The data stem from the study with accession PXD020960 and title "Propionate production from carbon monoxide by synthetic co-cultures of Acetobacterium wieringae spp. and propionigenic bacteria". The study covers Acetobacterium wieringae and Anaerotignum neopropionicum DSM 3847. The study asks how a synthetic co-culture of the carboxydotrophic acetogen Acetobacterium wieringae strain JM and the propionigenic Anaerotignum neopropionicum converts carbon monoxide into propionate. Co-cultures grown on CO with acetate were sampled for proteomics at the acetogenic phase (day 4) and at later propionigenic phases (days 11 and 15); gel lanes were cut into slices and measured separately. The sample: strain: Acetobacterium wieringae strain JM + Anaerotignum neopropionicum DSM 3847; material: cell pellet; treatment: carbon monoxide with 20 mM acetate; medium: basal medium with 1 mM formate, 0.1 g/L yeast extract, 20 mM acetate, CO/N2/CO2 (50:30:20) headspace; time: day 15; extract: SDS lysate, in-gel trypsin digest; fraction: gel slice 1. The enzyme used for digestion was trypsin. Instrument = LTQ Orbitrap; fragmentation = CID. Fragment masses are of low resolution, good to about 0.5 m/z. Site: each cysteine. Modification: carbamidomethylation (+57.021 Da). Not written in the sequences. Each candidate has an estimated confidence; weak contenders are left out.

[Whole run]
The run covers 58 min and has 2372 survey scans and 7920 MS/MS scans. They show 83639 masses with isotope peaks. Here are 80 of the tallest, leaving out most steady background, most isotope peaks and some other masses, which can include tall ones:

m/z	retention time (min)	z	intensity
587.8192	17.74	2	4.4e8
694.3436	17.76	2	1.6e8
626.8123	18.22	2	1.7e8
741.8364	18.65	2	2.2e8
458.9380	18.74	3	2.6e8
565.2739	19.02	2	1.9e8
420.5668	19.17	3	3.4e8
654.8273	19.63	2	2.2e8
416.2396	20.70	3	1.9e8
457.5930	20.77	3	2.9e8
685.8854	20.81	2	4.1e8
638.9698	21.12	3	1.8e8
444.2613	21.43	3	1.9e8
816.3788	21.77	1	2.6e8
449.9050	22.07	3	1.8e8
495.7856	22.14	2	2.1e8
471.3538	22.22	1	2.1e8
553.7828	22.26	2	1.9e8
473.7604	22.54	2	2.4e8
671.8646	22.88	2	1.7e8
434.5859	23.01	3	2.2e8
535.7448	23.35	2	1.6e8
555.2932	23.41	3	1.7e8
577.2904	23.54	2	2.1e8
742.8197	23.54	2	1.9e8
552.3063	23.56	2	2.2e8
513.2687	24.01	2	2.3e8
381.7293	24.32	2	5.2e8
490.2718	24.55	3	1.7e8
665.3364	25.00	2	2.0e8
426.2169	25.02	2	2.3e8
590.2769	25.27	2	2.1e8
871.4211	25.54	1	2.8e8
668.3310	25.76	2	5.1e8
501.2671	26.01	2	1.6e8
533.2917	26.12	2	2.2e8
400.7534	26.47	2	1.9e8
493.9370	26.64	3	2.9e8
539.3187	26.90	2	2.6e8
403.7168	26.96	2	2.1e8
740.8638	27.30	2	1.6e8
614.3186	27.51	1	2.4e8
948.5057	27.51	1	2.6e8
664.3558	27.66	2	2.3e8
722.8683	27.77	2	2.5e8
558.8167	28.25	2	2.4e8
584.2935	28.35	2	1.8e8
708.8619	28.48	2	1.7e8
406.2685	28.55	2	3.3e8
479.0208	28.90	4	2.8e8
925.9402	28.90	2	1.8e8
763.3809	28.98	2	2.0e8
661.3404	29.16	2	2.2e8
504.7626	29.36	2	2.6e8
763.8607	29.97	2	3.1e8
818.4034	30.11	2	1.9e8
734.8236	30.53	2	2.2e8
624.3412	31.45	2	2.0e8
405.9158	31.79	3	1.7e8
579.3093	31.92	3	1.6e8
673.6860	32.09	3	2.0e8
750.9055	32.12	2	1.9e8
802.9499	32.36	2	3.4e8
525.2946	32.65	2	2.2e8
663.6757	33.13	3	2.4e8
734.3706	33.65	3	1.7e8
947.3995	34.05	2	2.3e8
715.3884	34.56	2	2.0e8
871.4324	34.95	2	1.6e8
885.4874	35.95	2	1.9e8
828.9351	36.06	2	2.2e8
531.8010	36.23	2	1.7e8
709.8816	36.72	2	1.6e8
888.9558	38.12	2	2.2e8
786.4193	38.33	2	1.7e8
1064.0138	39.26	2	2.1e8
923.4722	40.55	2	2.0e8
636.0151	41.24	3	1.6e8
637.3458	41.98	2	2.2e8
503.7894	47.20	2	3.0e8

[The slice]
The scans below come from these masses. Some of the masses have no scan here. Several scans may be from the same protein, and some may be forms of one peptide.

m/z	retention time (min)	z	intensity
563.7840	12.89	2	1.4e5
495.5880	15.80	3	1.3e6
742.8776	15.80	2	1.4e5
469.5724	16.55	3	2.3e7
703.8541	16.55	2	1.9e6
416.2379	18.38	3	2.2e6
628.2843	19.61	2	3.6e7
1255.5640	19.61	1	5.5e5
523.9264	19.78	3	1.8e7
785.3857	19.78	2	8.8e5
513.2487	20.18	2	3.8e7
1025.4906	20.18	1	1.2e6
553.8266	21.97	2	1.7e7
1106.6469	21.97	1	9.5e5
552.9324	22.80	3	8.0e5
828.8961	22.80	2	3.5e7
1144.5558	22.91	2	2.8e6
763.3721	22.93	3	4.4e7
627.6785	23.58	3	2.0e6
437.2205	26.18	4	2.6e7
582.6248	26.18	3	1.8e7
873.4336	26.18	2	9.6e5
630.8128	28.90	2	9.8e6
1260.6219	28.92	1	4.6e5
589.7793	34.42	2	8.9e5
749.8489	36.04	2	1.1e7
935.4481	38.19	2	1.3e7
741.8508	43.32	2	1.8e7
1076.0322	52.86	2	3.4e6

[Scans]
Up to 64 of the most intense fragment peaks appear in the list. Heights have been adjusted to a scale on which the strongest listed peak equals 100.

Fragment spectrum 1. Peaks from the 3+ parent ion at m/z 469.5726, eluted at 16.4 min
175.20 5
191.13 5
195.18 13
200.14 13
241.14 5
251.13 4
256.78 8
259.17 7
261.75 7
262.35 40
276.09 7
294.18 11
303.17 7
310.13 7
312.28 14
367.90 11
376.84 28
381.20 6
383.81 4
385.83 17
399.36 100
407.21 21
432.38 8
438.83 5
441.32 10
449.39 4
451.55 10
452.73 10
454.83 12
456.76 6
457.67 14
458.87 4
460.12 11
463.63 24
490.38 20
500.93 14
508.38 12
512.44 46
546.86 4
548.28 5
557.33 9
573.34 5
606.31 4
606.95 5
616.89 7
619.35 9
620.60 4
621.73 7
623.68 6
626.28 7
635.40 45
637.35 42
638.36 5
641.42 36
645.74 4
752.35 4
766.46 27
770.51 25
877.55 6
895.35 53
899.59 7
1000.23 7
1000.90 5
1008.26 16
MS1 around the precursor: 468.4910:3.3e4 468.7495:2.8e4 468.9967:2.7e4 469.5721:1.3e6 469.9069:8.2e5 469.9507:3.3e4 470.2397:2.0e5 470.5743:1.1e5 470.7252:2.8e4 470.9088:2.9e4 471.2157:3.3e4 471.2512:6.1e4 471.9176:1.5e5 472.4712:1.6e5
Explained peaks:
175.20  y1 +R
262.35  y2 +S
399.36  y3 +H
200.14  y3 2+
512.44  y4 +I
256.78  y4 2+
641.42  y5 +E
770.51  y6 +E
385.83  y6 2+
899.59  y7 +E
500.93  y8 2+ +T
557.33  y9 2+ +L
606.95  y10 2+ +V
635.40  y11 2+ +G
195.18  b2 +HG
294.18  b3 +V
407.21  b4 +L
508.38  b5 +T
637.35  b6 +E
766.46  b7 +E
383.81  b7 2+
895.35  b8 +E
573.34  b10 2+ +IH
616.89  b11 2+ +S
381.20  y3-H2O
441.32  y7-H2O 2+
490.38  b5-H2O
619.35  b6-H2O
877.55  b8-H2O
376.84  y6-H2O 2+ or b10-H2O 3+
463.63  precursor-H2O 3+
638.36  b6 13C
Peptide matches:
1. HGVLTEEEIHSR: 99%
Source protein: Glutamine synthetase (glnA_1, A0A136WDX0, Anaerotignum neopropionicum)

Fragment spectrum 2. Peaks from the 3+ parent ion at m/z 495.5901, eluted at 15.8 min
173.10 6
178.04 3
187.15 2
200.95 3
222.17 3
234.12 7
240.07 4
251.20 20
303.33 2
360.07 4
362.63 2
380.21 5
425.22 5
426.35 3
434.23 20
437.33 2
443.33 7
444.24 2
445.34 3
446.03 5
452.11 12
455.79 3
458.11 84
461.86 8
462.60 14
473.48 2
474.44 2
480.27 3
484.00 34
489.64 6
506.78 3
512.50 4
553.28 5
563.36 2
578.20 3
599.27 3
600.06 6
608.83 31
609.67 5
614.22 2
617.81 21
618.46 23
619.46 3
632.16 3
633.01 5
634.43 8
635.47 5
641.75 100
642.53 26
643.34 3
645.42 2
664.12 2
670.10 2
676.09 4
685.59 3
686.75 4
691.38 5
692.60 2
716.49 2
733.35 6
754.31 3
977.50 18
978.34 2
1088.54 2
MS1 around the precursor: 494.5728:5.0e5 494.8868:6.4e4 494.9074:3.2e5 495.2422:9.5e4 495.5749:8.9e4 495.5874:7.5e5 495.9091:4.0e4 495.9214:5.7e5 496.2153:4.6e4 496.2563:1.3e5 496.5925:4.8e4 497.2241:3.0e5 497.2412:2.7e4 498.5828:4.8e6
Explained peaks:
733.35  y8
977.50  y10 +PF
553.28  y11 2+ +K
617.81  y12 2+ +E
458.11  y13 3+ +H
251.20  b2 +LH
380.21  b3 +E
434.23  b7 2+
462.60  b8 2+ +G
512.50  b9 2+ +V
641.75  b12 2+ +NGS
608.83  y12-H2O 2+
452.11  y13-H2O 3+
978.34  y10 13C
Peptide matches:
1. LHEKPFDGVNGSGK: 99%
Source protein: Glutamine synthetase (glnA_1, A0A136WDX0, Anaerotignum neopropionicum)

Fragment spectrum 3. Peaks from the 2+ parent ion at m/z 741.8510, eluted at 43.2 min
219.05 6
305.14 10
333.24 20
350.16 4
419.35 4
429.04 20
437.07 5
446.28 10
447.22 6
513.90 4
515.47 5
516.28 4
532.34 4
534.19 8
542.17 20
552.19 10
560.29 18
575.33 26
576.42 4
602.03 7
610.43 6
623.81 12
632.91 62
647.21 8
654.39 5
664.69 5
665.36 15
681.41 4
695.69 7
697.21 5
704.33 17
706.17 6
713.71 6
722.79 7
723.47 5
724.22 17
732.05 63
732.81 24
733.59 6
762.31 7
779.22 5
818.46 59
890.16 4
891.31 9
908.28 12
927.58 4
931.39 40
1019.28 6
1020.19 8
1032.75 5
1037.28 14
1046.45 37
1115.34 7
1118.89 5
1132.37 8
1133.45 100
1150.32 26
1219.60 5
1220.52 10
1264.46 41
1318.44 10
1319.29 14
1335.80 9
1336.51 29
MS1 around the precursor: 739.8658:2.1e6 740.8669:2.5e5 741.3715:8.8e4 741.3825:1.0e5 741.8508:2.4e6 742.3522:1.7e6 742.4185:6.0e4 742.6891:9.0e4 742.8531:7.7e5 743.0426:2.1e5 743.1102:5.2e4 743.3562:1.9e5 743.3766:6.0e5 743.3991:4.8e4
Explained peaks:
333.24  y2 +WK
446.28  y3 +L
575.33  y4 +E
704.33  y5 +E
818.46  y6 +N
931.39  y7 +L
1046.45  y8 +D
1133.45  y9 +S
1264.46  y10 +M
632.91  y10 2+
706.17  y11 2+ +F
219.05  b2 +AF
350.16  b3 +M
437.07  b4 +S
552.19  b5 +D
665.36  b6 +L
779.22  b7 +N
908.28  b8 +E
1037.28  b9 +E
1150.32  b10 +L
1336.51  b11 +W
429.04  y3-NH3
1115.34  y9-H2O
623.81  y10-H2O 2+
534.19  b5-H2O
647.21  b6-H2O
762.31  b7-NH3
890.16  b8-H2O
891.31  b8-NH3
1019.28  b9-H2O
1020.19  b9-NH3
1132.37  b10-H2O
1318.44  b11-H2O
576.42  y4 13C
Peptide matches:
1. AFMSDLNEELWK: 99%
Source protein: Glutamine synthetase (glnA_1, A0A136WDX0, Anaerotignum neopropionicum)

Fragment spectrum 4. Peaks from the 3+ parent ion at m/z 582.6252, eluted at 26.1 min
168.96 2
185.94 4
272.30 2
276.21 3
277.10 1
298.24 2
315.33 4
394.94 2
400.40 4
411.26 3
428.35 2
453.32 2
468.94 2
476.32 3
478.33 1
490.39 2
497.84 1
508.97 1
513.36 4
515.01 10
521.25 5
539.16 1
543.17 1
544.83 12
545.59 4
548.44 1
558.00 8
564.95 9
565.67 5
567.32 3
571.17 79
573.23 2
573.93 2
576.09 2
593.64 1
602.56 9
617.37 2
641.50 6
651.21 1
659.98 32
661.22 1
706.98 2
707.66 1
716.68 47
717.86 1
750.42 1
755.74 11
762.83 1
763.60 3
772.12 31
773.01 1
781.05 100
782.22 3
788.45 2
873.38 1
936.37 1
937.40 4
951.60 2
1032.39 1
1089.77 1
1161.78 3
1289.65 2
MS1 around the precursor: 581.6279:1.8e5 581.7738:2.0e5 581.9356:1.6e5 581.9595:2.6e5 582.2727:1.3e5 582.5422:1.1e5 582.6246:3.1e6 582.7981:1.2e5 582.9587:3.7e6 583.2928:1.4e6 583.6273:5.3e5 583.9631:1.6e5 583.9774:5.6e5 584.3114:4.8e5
Explained peaks:
400.40  y3 +KPR
513.36  y4 +I
641.50  y6 +GA
788.45  y7 +F
394.94  y7 2+
951.60  y8 +Y
476.32  y8 2+
602.56  y10 2+ +DH
659.98  y11 2+ +D
716.68  y12 2+ +L
781.05  y13 2+ +E
521.25  y13 3+
315.33  b3 +GQE
567.32  y5-NH3
772.12  y13-H2O 2+
515.01  y13-H2O 3+
558.00  y14-H2O 3+
411.26  b4-NH3
Peptide matches:
1. GQELDDHYFGAIKPR: 99%
Source protein: Glutamine synthetase (glnA_1, A0A136WDX0, Anaerotignum neopropionicum)

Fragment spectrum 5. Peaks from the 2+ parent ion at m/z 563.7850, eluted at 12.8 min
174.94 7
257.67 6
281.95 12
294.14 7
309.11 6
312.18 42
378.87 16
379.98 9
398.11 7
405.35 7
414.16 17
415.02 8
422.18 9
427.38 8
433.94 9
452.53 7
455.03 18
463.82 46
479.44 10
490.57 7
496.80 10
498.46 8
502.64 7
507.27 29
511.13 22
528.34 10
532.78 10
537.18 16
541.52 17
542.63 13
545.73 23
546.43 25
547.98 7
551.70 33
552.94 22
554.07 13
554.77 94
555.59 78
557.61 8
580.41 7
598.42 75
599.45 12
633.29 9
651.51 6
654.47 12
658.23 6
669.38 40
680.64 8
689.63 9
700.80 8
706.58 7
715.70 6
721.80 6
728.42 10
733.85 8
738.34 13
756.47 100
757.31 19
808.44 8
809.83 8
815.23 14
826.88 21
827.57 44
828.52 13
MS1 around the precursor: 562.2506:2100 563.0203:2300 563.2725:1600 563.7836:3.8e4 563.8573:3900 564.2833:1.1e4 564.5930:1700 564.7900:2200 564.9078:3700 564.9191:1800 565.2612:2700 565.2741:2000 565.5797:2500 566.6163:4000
Explained peaks:
312.18  y2 +HR
427.38  y3 +D
541.52  y4 +N
598.42  y5 +G
669.38  y6 +A
756.47  y7 +S
378.87  y7 2+
827.57  y8 +A
463.82  y9 2+ +V
580.41  y5-H2O
651.51  y6-H2O
554.77  precursor-H2O 2+
599.45  y5 13C
757.31  y7 13C
828.52  y8 13C
Peptide matches:
1. LSVASAGNDHR: 99%
Source protein: Glutamine synthetase (glnA_1, A0A136WDX0, Anaerotignum neopropionicum)

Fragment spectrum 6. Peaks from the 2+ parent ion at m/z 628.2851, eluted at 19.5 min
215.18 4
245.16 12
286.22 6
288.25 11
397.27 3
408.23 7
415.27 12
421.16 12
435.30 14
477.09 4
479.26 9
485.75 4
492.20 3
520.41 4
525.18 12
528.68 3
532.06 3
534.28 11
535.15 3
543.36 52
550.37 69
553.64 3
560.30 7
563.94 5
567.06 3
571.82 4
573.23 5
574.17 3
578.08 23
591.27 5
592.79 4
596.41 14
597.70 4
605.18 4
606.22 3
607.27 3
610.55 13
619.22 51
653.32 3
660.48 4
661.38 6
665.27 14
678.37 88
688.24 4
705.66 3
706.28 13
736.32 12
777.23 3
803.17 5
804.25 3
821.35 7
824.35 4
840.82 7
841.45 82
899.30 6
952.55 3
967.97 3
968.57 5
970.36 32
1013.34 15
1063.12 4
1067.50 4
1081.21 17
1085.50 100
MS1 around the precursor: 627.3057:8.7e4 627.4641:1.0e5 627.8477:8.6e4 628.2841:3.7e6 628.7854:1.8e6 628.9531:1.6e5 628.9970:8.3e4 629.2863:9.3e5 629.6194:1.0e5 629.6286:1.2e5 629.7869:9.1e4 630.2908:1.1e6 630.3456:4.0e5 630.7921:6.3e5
Explained peaks:
288.25  y2 +LR
435.30  y3 +M(ox)
550.37  y4 +D
678.37  y5 +Q
841.45  y6 +Y
421.16  y6 2+
970.36  y7 +E
485.75  y7 2+
1085.50  y8 +D
543.36  y8 2+
592.79  y9 2+ +V
286.22  b3 +AVD
415.27  b4 +E
706.28  b6 +YQ
821.35  b7 +D
661.38  y5-NH3
824.35  y6-NH3
952.55  y7-H2O
1067.50  y8-H2O
534.28  y8-H2O 2+
397.27  b4-H2O
560.30  b5-H2O
688.24  b6-H2O
619.22  precursor-H2O 2+
Peptide matches:
1. AVDEYQDM(ox)LR: 99%
Source protein: Glutamine synthetase (glnA_1, A0A136WDX0, Anaerotignum neopropionicum)

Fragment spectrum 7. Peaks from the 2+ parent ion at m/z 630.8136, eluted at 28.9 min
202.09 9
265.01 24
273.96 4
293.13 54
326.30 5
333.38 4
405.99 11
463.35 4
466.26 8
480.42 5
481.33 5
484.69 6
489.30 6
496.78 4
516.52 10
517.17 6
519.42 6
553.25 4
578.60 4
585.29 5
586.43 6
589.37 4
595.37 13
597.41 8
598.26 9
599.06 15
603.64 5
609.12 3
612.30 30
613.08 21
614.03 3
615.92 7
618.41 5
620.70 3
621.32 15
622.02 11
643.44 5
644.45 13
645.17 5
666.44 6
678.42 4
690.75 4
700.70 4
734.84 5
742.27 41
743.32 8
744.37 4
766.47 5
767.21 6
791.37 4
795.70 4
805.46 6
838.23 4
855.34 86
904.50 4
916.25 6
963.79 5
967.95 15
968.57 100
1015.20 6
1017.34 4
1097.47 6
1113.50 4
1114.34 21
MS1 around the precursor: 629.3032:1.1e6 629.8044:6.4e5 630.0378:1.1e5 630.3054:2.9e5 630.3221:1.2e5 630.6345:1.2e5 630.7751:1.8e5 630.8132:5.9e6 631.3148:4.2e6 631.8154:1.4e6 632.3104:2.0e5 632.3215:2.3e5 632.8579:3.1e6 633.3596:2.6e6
Explained peaks:
466.26  y4
595.37  y5 +E
742.27  y6 +M(ox)
855.34  y7 +L
968.57  y8 +I
1097.47  y9 +E
293.13  b2 +YE
405.99  b3 +I
519.42  b4 +L
666.44  b5 +M(ox)
1114.34  b9
265.01  a2
622.02  precursor-H2O 2+
743.32  y6 13C
Peptide matches:
1. YEILM(ox)EGYVK: 99%
Source protein: Glutamine synthetase (glnA_1, A0A136WDX0, Anaerotignum neopropionicum)

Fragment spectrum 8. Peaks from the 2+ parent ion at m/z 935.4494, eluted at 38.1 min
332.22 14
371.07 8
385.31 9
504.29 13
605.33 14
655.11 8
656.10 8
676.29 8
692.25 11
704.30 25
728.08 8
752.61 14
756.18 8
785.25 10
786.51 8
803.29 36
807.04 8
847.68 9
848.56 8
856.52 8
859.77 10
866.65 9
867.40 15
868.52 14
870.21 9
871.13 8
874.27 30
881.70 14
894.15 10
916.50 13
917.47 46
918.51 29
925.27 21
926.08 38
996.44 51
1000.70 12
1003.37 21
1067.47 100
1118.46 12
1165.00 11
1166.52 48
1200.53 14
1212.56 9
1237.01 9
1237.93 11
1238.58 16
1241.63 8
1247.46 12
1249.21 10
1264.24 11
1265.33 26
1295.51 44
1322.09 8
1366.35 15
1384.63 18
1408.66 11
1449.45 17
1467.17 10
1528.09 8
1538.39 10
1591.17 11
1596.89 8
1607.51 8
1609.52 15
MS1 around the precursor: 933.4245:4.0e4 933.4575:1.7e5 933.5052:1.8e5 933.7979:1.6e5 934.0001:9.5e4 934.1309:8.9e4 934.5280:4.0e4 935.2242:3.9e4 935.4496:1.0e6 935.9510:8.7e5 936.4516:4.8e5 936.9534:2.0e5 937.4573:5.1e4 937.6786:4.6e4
Explained peaks:
332.22  y3 +ANK
504.29  y5 +TA
605.33  y6 +T
867.40  y8 +DF
996.44  y9 +E
1067.47  y10 +A
1166.52  y11 +V
1295.51  y12 +E
1408.66  y13 +L
704.30  b6
803.29  b7 +V
874.27  b8 +A
1003.37  b9 +E
1118.46  b10 +D
1265.33  b11 +F
1609.52  b15
385.31  y4-H2O
785.25  b7-H2O
786.51  b7-NH3
856.52  b8-H2O
1247.46  b11-H2O
676.29  a6
926.08  precursor-H2O 2+
Peptide matches:
1. FADQLEVAEDFTTAANK: 99%
Source protein: Glutamine synthetase (glnA_1, A0A136WDX0, Anaerotignum neopropionicum)

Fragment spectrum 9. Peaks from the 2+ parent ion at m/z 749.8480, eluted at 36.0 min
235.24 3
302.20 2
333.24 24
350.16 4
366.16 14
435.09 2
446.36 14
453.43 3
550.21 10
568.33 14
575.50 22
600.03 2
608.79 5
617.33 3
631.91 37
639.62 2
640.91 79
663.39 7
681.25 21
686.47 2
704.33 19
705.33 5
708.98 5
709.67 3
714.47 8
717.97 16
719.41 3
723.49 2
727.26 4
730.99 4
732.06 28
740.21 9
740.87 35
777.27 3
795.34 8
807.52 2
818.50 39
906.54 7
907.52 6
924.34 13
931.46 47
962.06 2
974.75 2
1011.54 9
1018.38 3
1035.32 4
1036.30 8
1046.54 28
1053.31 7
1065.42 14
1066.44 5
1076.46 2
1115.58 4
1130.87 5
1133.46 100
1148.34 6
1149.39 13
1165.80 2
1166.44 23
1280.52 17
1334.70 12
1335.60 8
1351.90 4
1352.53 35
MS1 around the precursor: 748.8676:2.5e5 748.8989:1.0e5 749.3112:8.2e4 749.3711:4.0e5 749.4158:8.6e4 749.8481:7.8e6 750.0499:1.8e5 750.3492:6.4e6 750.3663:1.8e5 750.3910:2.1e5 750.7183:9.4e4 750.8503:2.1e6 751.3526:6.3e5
Compared with scan 3, this peptide measures about 15.99 Da heavier. The peaks in common include scan 3's y2, y3, y5, y6, y7, y8 and y9. Shifted by that mass: that scan's b3 to 366.16, b5 to 568.33, b6 to 681.25, b7 to 795.34, b8 to 924.34.
Explained peaks:
333.24  y2 +WK
446.36  y3 +L
704.33  y5 +EE
818.50  y6 +N
931.46  y7 +L
1046.54  y8 +D
1133.46  y9 +S
1280.52  y10 +M(ox)
640.91  y10 2+
714.47  y11 2+ +F
366.16  b3 +AFM(ox)
568.33  b5 +SD
681.25  b6 +L
795.34  b7 +N
924.34  b8 +E
1053.31  b9 +E
1166.44  b10 +L
1352.53  b11 +W
686.47  y5-H2O
1115.58  y9-H2O
631.91  y10-H2O 2+
435.09  b4-H2O
550.21  b5-H2O
663.39  b6-H2O
777.27  b7-H2O
1035.32  b9-H2O
1036.30  b9-NH3
1149.39  b10-NH3
740.87  precursor-H2O 2+
705.33  y5 13C
Peptide matches:
1. AFM(ox)SDLNEELWK: 99%
Source protein: Glutamine synthetase (glnA_1, A0A136WDX0, Anaerotignum neopropionicum)

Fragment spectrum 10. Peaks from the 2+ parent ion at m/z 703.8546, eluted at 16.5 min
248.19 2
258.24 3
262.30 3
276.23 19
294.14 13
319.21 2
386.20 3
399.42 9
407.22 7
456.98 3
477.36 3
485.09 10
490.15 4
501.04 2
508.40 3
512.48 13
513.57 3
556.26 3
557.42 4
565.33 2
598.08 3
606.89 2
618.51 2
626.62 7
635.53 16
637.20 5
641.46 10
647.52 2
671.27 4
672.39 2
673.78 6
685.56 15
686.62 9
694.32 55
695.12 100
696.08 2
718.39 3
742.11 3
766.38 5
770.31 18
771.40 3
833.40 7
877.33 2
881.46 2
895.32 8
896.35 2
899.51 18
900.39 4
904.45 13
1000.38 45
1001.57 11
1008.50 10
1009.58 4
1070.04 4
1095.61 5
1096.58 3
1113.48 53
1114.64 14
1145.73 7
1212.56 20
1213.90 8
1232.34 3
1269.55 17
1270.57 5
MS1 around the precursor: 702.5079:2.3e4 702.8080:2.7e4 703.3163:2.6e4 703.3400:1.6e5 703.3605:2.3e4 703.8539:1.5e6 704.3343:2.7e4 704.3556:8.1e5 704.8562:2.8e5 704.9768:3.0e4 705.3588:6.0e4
The same neutral mass as scan 1, in a different charge state and at about the same time. Recurring here: that scan's y3, y4, y5, y6, y7, y9 2+, y10 2+ and y11 2+.
Explained peaks:
262.30  y2 +SR
399.42  y3 +H
512.48  y4 +I
641.46  y5 +E
770.31  y6 +E
899.51  y7 +E
1000.38  y8 +T
1113.48  y9 +L
557.42  y9 2+
1212.56  y10 +V
606.89  y10 2+
1269.55  y11 +G
635.53  y11 2+
294.14  b3 +HGV
407.22  b4 +L
508.40  b5 +T
637.20  b6 +E
766.38  b7 +E
895.32  b8 +E
1008.50  b9 +I
1145.73  b10 +H
881.46  y7-H2O
1095.61  y9-H2O
276.23  b3-H2O
490.15  b5-H2O
877.33  b8-H2O
695.12  precursor-H2O 2+
513.57  y4 13C
771.40  y6 13C
896.35  b8 13C
900.39  y7 13C
1001.57  y8 13C
1009.58  b9 13C
1114.64  y9 13C
1270.57  y11 13C
Peptide matches:
1. HGVLTEEEIHSR: 99%
Source protein: Glutamine synthetase (glnA_1, A0A136WDX0, Anaerotignum neopropionicum)

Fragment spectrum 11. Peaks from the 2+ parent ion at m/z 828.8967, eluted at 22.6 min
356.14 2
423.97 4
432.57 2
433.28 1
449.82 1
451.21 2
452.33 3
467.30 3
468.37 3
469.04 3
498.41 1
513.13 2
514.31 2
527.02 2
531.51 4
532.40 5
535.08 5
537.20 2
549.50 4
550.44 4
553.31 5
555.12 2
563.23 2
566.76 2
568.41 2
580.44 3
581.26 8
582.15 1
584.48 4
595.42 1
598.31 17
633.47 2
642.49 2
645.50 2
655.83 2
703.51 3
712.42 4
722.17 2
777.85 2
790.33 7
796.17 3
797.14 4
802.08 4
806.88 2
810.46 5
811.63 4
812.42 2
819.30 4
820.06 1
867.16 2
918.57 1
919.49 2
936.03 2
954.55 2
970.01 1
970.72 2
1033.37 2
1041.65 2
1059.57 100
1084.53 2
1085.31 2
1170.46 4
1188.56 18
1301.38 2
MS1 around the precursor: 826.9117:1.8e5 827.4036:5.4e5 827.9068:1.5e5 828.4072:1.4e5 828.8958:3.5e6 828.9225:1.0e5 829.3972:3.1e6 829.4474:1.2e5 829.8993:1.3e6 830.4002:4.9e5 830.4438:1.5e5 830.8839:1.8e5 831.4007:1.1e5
Explained peaks:
703.51  y6
790.33  y7 +S
1059.57  y10 +PGD
1188.56  y11 +E
598.31  b6
954.55  b10
1170.46  y11-H2O
451.21  b5-H2O
452.33  b5-NH3
580.44  b6-H2O
581.26  b6-NH3
582.15  b6-NH3 13C
Peptide matches:
1. GANLLEPGDSPSENTR: 90%
Source protein: Glutamine synthetase (glnA_1, A0A136WDX0, Anaerotignum neopropionicum)

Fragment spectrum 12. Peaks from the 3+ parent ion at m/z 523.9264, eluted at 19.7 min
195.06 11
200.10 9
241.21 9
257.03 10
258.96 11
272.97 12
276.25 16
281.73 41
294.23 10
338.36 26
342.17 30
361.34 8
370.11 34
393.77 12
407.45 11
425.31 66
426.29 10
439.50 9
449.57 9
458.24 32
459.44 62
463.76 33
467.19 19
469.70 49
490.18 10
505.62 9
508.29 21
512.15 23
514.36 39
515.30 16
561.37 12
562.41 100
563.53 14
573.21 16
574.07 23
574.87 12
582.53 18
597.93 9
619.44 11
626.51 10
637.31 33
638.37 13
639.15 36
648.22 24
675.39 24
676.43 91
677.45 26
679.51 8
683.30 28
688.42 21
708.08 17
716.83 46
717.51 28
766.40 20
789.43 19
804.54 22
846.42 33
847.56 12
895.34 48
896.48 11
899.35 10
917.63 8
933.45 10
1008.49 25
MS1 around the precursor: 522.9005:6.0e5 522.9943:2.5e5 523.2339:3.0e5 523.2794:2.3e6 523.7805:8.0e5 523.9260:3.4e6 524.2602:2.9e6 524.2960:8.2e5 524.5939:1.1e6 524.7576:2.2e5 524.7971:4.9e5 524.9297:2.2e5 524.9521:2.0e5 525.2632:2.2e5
Relative to scan 1, this peptide measures about 163.06 Da heavier. Shared peaks include that scan's b2, b3, b5, b6, b7 and b8. Moved by the same mass, divided by the ion's charge: scan 1's y2 to 425.31 (y3 here), y3 to 562.41 (y4 here), y3 2+ to 281.73 (y4 2+ here), y4 to 675.39 (y5 here), y5 to 804.54 (y6 here).
Explained peaks:
425.31  y3 +SRY
562.41  y4 +H
281.73  y4 2+
675.39  y5 +I
804.54  y6 +E
933.45  y7 +E
467.19  y7 2+
582.53  y9 2+ +TE
639.15  y10 2+ +L
688.42  y11 2+ +V
459.44  y11 3+
716.83  y12 2+ +G
195.06  b2 +HG
294.23  b3 +V
508.29  b5 +LT
637.31  b6 +E
766.40  b7 +E
895.34  b8 +E
1008.49  b9 +I
463.76  b12 3+ +HSR
276.25  b3-H2O
338.36  y2 or y5 2+
573.21  b10 2+ or y9-H2O 2+
426.29  y3 13C
563.53  y4 13C
638.37  b6 13C
896.48  b8 13C
Peptide matches:
1. HGVLTEEEIHSRY: 99%
Source protein: Glutamine synthetase (glnA_1, A0A136WDX0, Anaerotignum neopropionicum)

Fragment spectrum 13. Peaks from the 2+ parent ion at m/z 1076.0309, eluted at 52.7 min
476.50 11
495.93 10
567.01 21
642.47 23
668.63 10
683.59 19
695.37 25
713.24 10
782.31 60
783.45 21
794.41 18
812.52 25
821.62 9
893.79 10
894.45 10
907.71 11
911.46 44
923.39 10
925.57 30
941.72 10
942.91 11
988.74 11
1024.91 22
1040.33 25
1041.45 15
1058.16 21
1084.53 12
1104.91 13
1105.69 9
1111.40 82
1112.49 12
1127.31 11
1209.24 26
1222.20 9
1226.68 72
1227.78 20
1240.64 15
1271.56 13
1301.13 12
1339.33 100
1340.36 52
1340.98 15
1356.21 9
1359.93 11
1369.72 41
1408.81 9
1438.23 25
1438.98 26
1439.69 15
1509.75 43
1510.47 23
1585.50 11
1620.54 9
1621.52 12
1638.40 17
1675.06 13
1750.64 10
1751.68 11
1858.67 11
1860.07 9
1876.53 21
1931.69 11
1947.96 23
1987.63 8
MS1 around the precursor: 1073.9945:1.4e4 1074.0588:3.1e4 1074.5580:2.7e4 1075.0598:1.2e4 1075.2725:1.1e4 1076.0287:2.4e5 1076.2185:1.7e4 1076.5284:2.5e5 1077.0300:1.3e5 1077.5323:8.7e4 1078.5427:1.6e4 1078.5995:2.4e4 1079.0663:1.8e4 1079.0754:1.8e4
Explained peaks:
782.31  y8
911.46  y9 +E
1111.40  y11 +SI
1226.68  y12 +D
1339.33  y13 +L
1509.75  y15 +AV
642.47  b6
713.24  b7 +A
812.52  b8 +V
925.57  b9 +L
1240.64  b12 +DSI
1369.72  b13 +E
1947.96  b19
894.45  y9-NH3
794.41  b8-H2O
907.71  b9-H2O
1439.69  b14-NH3
695.37  y7 or b7-H2O
1438.98  y14 or b14-H2O
783.45  y8 13C
1112.49  y11 13C
1227.78  y12 13C
1340.36  y13 13C
Peptide matches:
1. VGEDLQAVLDSIESGAEYAGK: 99%
Source protein: Glutamine synthetase (glnA_1, A0A136WDX0, Anaerotignum neopropionicum)

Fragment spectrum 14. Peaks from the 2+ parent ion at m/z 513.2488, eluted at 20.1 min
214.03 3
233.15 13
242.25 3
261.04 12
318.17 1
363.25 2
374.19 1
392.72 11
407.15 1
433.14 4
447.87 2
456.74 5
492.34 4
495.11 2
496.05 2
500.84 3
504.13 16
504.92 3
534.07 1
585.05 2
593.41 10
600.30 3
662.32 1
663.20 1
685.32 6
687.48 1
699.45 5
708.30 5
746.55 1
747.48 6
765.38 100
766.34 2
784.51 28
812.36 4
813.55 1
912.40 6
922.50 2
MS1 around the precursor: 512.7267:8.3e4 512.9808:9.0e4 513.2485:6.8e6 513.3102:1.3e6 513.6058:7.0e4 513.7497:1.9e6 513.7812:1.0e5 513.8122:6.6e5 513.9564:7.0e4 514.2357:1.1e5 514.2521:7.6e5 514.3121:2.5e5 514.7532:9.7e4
Explained peaks:
363.25  y3 +TSR
492.34  y4 +E
593.41  y5 +T
708.30  y6 +D
765.38  y7 +G
912.40  y8 +F
456.74  y8 2+
261.04  b2 +LF
433.14  b4 +GD
233.15  a2
504.13  precursor-H2O 2+
766.34  y7 13C
Peptide matches:
1. LFGDTETSR: 99%
Source protein: Glutamine synthetase (glnA_1, A0A136WDX0, Anaerotignum neopropionicum)

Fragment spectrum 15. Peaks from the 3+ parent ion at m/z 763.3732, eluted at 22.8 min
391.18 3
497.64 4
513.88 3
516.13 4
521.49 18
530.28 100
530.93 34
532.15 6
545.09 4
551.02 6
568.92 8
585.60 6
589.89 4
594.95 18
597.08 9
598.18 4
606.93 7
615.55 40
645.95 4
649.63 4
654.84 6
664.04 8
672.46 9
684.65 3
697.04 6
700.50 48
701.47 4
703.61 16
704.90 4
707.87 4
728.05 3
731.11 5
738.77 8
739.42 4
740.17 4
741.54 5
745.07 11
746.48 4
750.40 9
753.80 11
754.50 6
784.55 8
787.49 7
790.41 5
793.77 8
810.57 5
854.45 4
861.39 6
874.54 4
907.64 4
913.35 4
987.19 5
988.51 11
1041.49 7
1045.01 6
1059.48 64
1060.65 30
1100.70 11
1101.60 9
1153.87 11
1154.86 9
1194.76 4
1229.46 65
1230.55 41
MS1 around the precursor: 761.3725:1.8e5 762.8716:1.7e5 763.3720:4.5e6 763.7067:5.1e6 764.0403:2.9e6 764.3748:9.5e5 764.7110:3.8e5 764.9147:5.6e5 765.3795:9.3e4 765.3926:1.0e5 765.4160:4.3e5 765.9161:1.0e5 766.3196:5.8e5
Relative to scan 11, the neutral mass is about 631.32 Da heavier. Shared peaks include scan 11's y6, y7 and y10. Moved by the same mass: scan 11's b6 to 1229.46 (b12 here).
Explained peaks:
703.61  y6
790.41  y7 +S
1059.48  y10 +PGD
530.28  y10 2+
594.95  y11 2+ +E
707.87  y13 2+ +LL
874.54  b9
1100.70  b11 +LL
551.02  b11 2+
1229.46  b12 +E
615.55  b12 2+
664.04  b13 2+ +P
793.77  b16 2+ +GDS
1041.49  y10-H2O
672.46  b7-NH3
784.55  b16-H2O 2+
1060.65  y10 13C
1101.60  b11 13C
1230.55  b12 13C
Peptide matches:
1. SISTDKGANLLEPGDSPSENTR: 90%
Source protein: Glutamine synthetase (glnA_1, A0A136WDX0, Anaerotignum neopropionicum)

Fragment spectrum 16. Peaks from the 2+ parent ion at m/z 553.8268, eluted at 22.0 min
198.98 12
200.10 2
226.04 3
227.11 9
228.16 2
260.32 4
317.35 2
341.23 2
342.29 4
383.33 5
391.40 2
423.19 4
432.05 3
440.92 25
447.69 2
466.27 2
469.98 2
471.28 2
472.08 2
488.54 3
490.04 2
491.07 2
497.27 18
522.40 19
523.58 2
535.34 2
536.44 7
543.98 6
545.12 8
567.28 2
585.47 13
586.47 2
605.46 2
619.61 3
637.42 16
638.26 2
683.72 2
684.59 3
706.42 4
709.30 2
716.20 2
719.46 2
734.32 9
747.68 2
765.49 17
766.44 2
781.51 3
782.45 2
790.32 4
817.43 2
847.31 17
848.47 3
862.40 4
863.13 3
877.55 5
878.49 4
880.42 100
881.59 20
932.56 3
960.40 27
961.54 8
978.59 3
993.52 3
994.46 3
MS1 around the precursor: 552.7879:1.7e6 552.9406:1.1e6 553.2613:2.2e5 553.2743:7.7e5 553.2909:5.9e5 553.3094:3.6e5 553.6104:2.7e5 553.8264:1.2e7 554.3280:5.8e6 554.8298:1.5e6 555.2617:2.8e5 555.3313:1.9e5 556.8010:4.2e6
Explained peaks:
260.32  y2 +LK
423.19  y3 +Y
522.40  y4 +V
637.42  y5 +D
765.49  y6 +K
383.33  y6 2+
880.42  y7 +D
440.92  y7 2+
993.52  y8 +I
497.27  y8 2+
227.11  b2 +LI
342.29  b3 +D
585.47  b5 +KD
684.59  b6 +V
847.31  b7 +Y
960.40  b8 +L
567.28  b5-H2O
198.98  a2
932.56  a8
523.58  y4 13C
586.47  b5 13C
638.26  y5 13C
766.44  y6 13C
848.47  b7 13C
881.59  y7 13C
961.54  b8 13C
Peptide matches:
1. LIDKDVYLK: 99%
Source protein: Glutamine synthetase (glnA_1, A0A136WDX0, Anaerotignum neopropionicum)

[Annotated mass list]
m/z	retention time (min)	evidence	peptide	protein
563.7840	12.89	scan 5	LSVASAGNDHR	Glutamine synthetase (A0A136WDX0)
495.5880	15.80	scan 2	LHEKPFDGVNGSGK	Glutamine synthetase (A0A136WDX0)
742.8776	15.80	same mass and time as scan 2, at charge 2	LHEKPFDGVNGSGK	Glutamine synthetase (A0A136WDX0)
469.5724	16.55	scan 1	HGVLTEEEIHSR	Glutamine synthetase (A0A136WDX0)
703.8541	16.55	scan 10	HGVLTEEEIHSR	Glutamine synthetase (A0A136WDX0)
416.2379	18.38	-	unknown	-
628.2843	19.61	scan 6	AVDEYQDM(ox)LR	Glutamine synthetase (A0A136WDX0)
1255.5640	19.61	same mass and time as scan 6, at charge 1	AVDEYQDM(ox)LR	Glutamine synthetase (A0A136WDX0)
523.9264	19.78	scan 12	HGVLTEEEIHSRY	Glutamine synthetase (A0A136WDX0)
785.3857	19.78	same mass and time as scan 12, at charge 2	HGVLTEEEIHSRY	Glutamine synthetase (A0A136WDX0)
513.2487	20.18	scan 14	LFGDTETSR	Glutamine synthetase (A0A136WDX0)
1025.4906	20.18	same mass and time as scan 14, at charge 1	LFGDTETSR	Glutamine synthetase (A0A136WDX0)
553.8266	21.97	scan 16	LIDKDVYLK	Glutamine synthetase (A0A136WDX0)
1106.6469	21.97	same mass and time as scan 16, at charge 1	LIDKDVYLK	Glutamine synthetase (A0A136WDX0)
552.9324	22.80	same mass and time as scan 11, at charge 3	GANLLEPGDSPSENTR	Glutamine synthetase (A0A136WDX0)
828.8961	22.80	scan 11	GANLLEPGDSPSENTR	Glutamine synthetase (A0A136WDX0)
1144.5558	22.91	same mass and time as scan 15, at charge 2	SISTDKGANLLEPGDSPSENTR	Glutamine synthetase (A0A136WDX0)
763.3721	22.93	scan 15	SISTDKGANLLEPGDSPSENTR	Glutamine synthetase (A0A136WDX0)
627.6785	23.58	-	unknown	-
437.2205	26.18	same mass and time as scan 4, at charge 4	GQELDDHYFGAIKPR	Glutamine synthetase (A0A136WDX0)
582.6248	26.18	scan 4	GQELDDHYFGAIKPR	Glutamine synthetase (A0A136WDX0)
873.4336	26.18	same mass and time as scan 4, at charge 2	GQELDDHYFGAIKPR	Glutamine synthetase (A0A136WDX0)
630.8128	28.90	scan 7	YEILM(ox)EGYVK	Glutamine synthetase (A0A136WDX0)
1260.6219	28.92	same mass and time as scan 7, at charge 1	YEILM(ox)EGYVK	Glutamine synthetase (A0A136WDX0)
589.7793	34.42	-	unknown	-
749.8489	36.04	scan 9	AFM(ox)SDLNEELWK	Glutamine synthetase (A0A136WDX0)
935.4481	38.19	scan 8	FADQLEVAEDFTTAANK	Glutamine synthetase (A0A136WDX0)
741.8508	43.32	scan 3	AFMSDLNEELWK	Glutamine synthetase (A0A136WDX0)
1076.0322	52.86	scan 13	VGEDLQAVLDSIESGAEYAGK	Glutamine synthetase (A0A136WDX0)

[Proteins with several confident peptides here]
- Scans 1, 2, 3, 4, 5, 6, 7, 8, 9, 10, 11, 12, 13, 14, 15 and 16: 14 peptides of Glutamine synthetase (glnA_1, A0A136WDX0, Anaerotignum neopropionicum). These scans cover residues 178-186, 199-207, 226-240, 243-254, 307-320, 325-346, 357-377, 392-412, 476-492 and 549-570 of its 698 residues.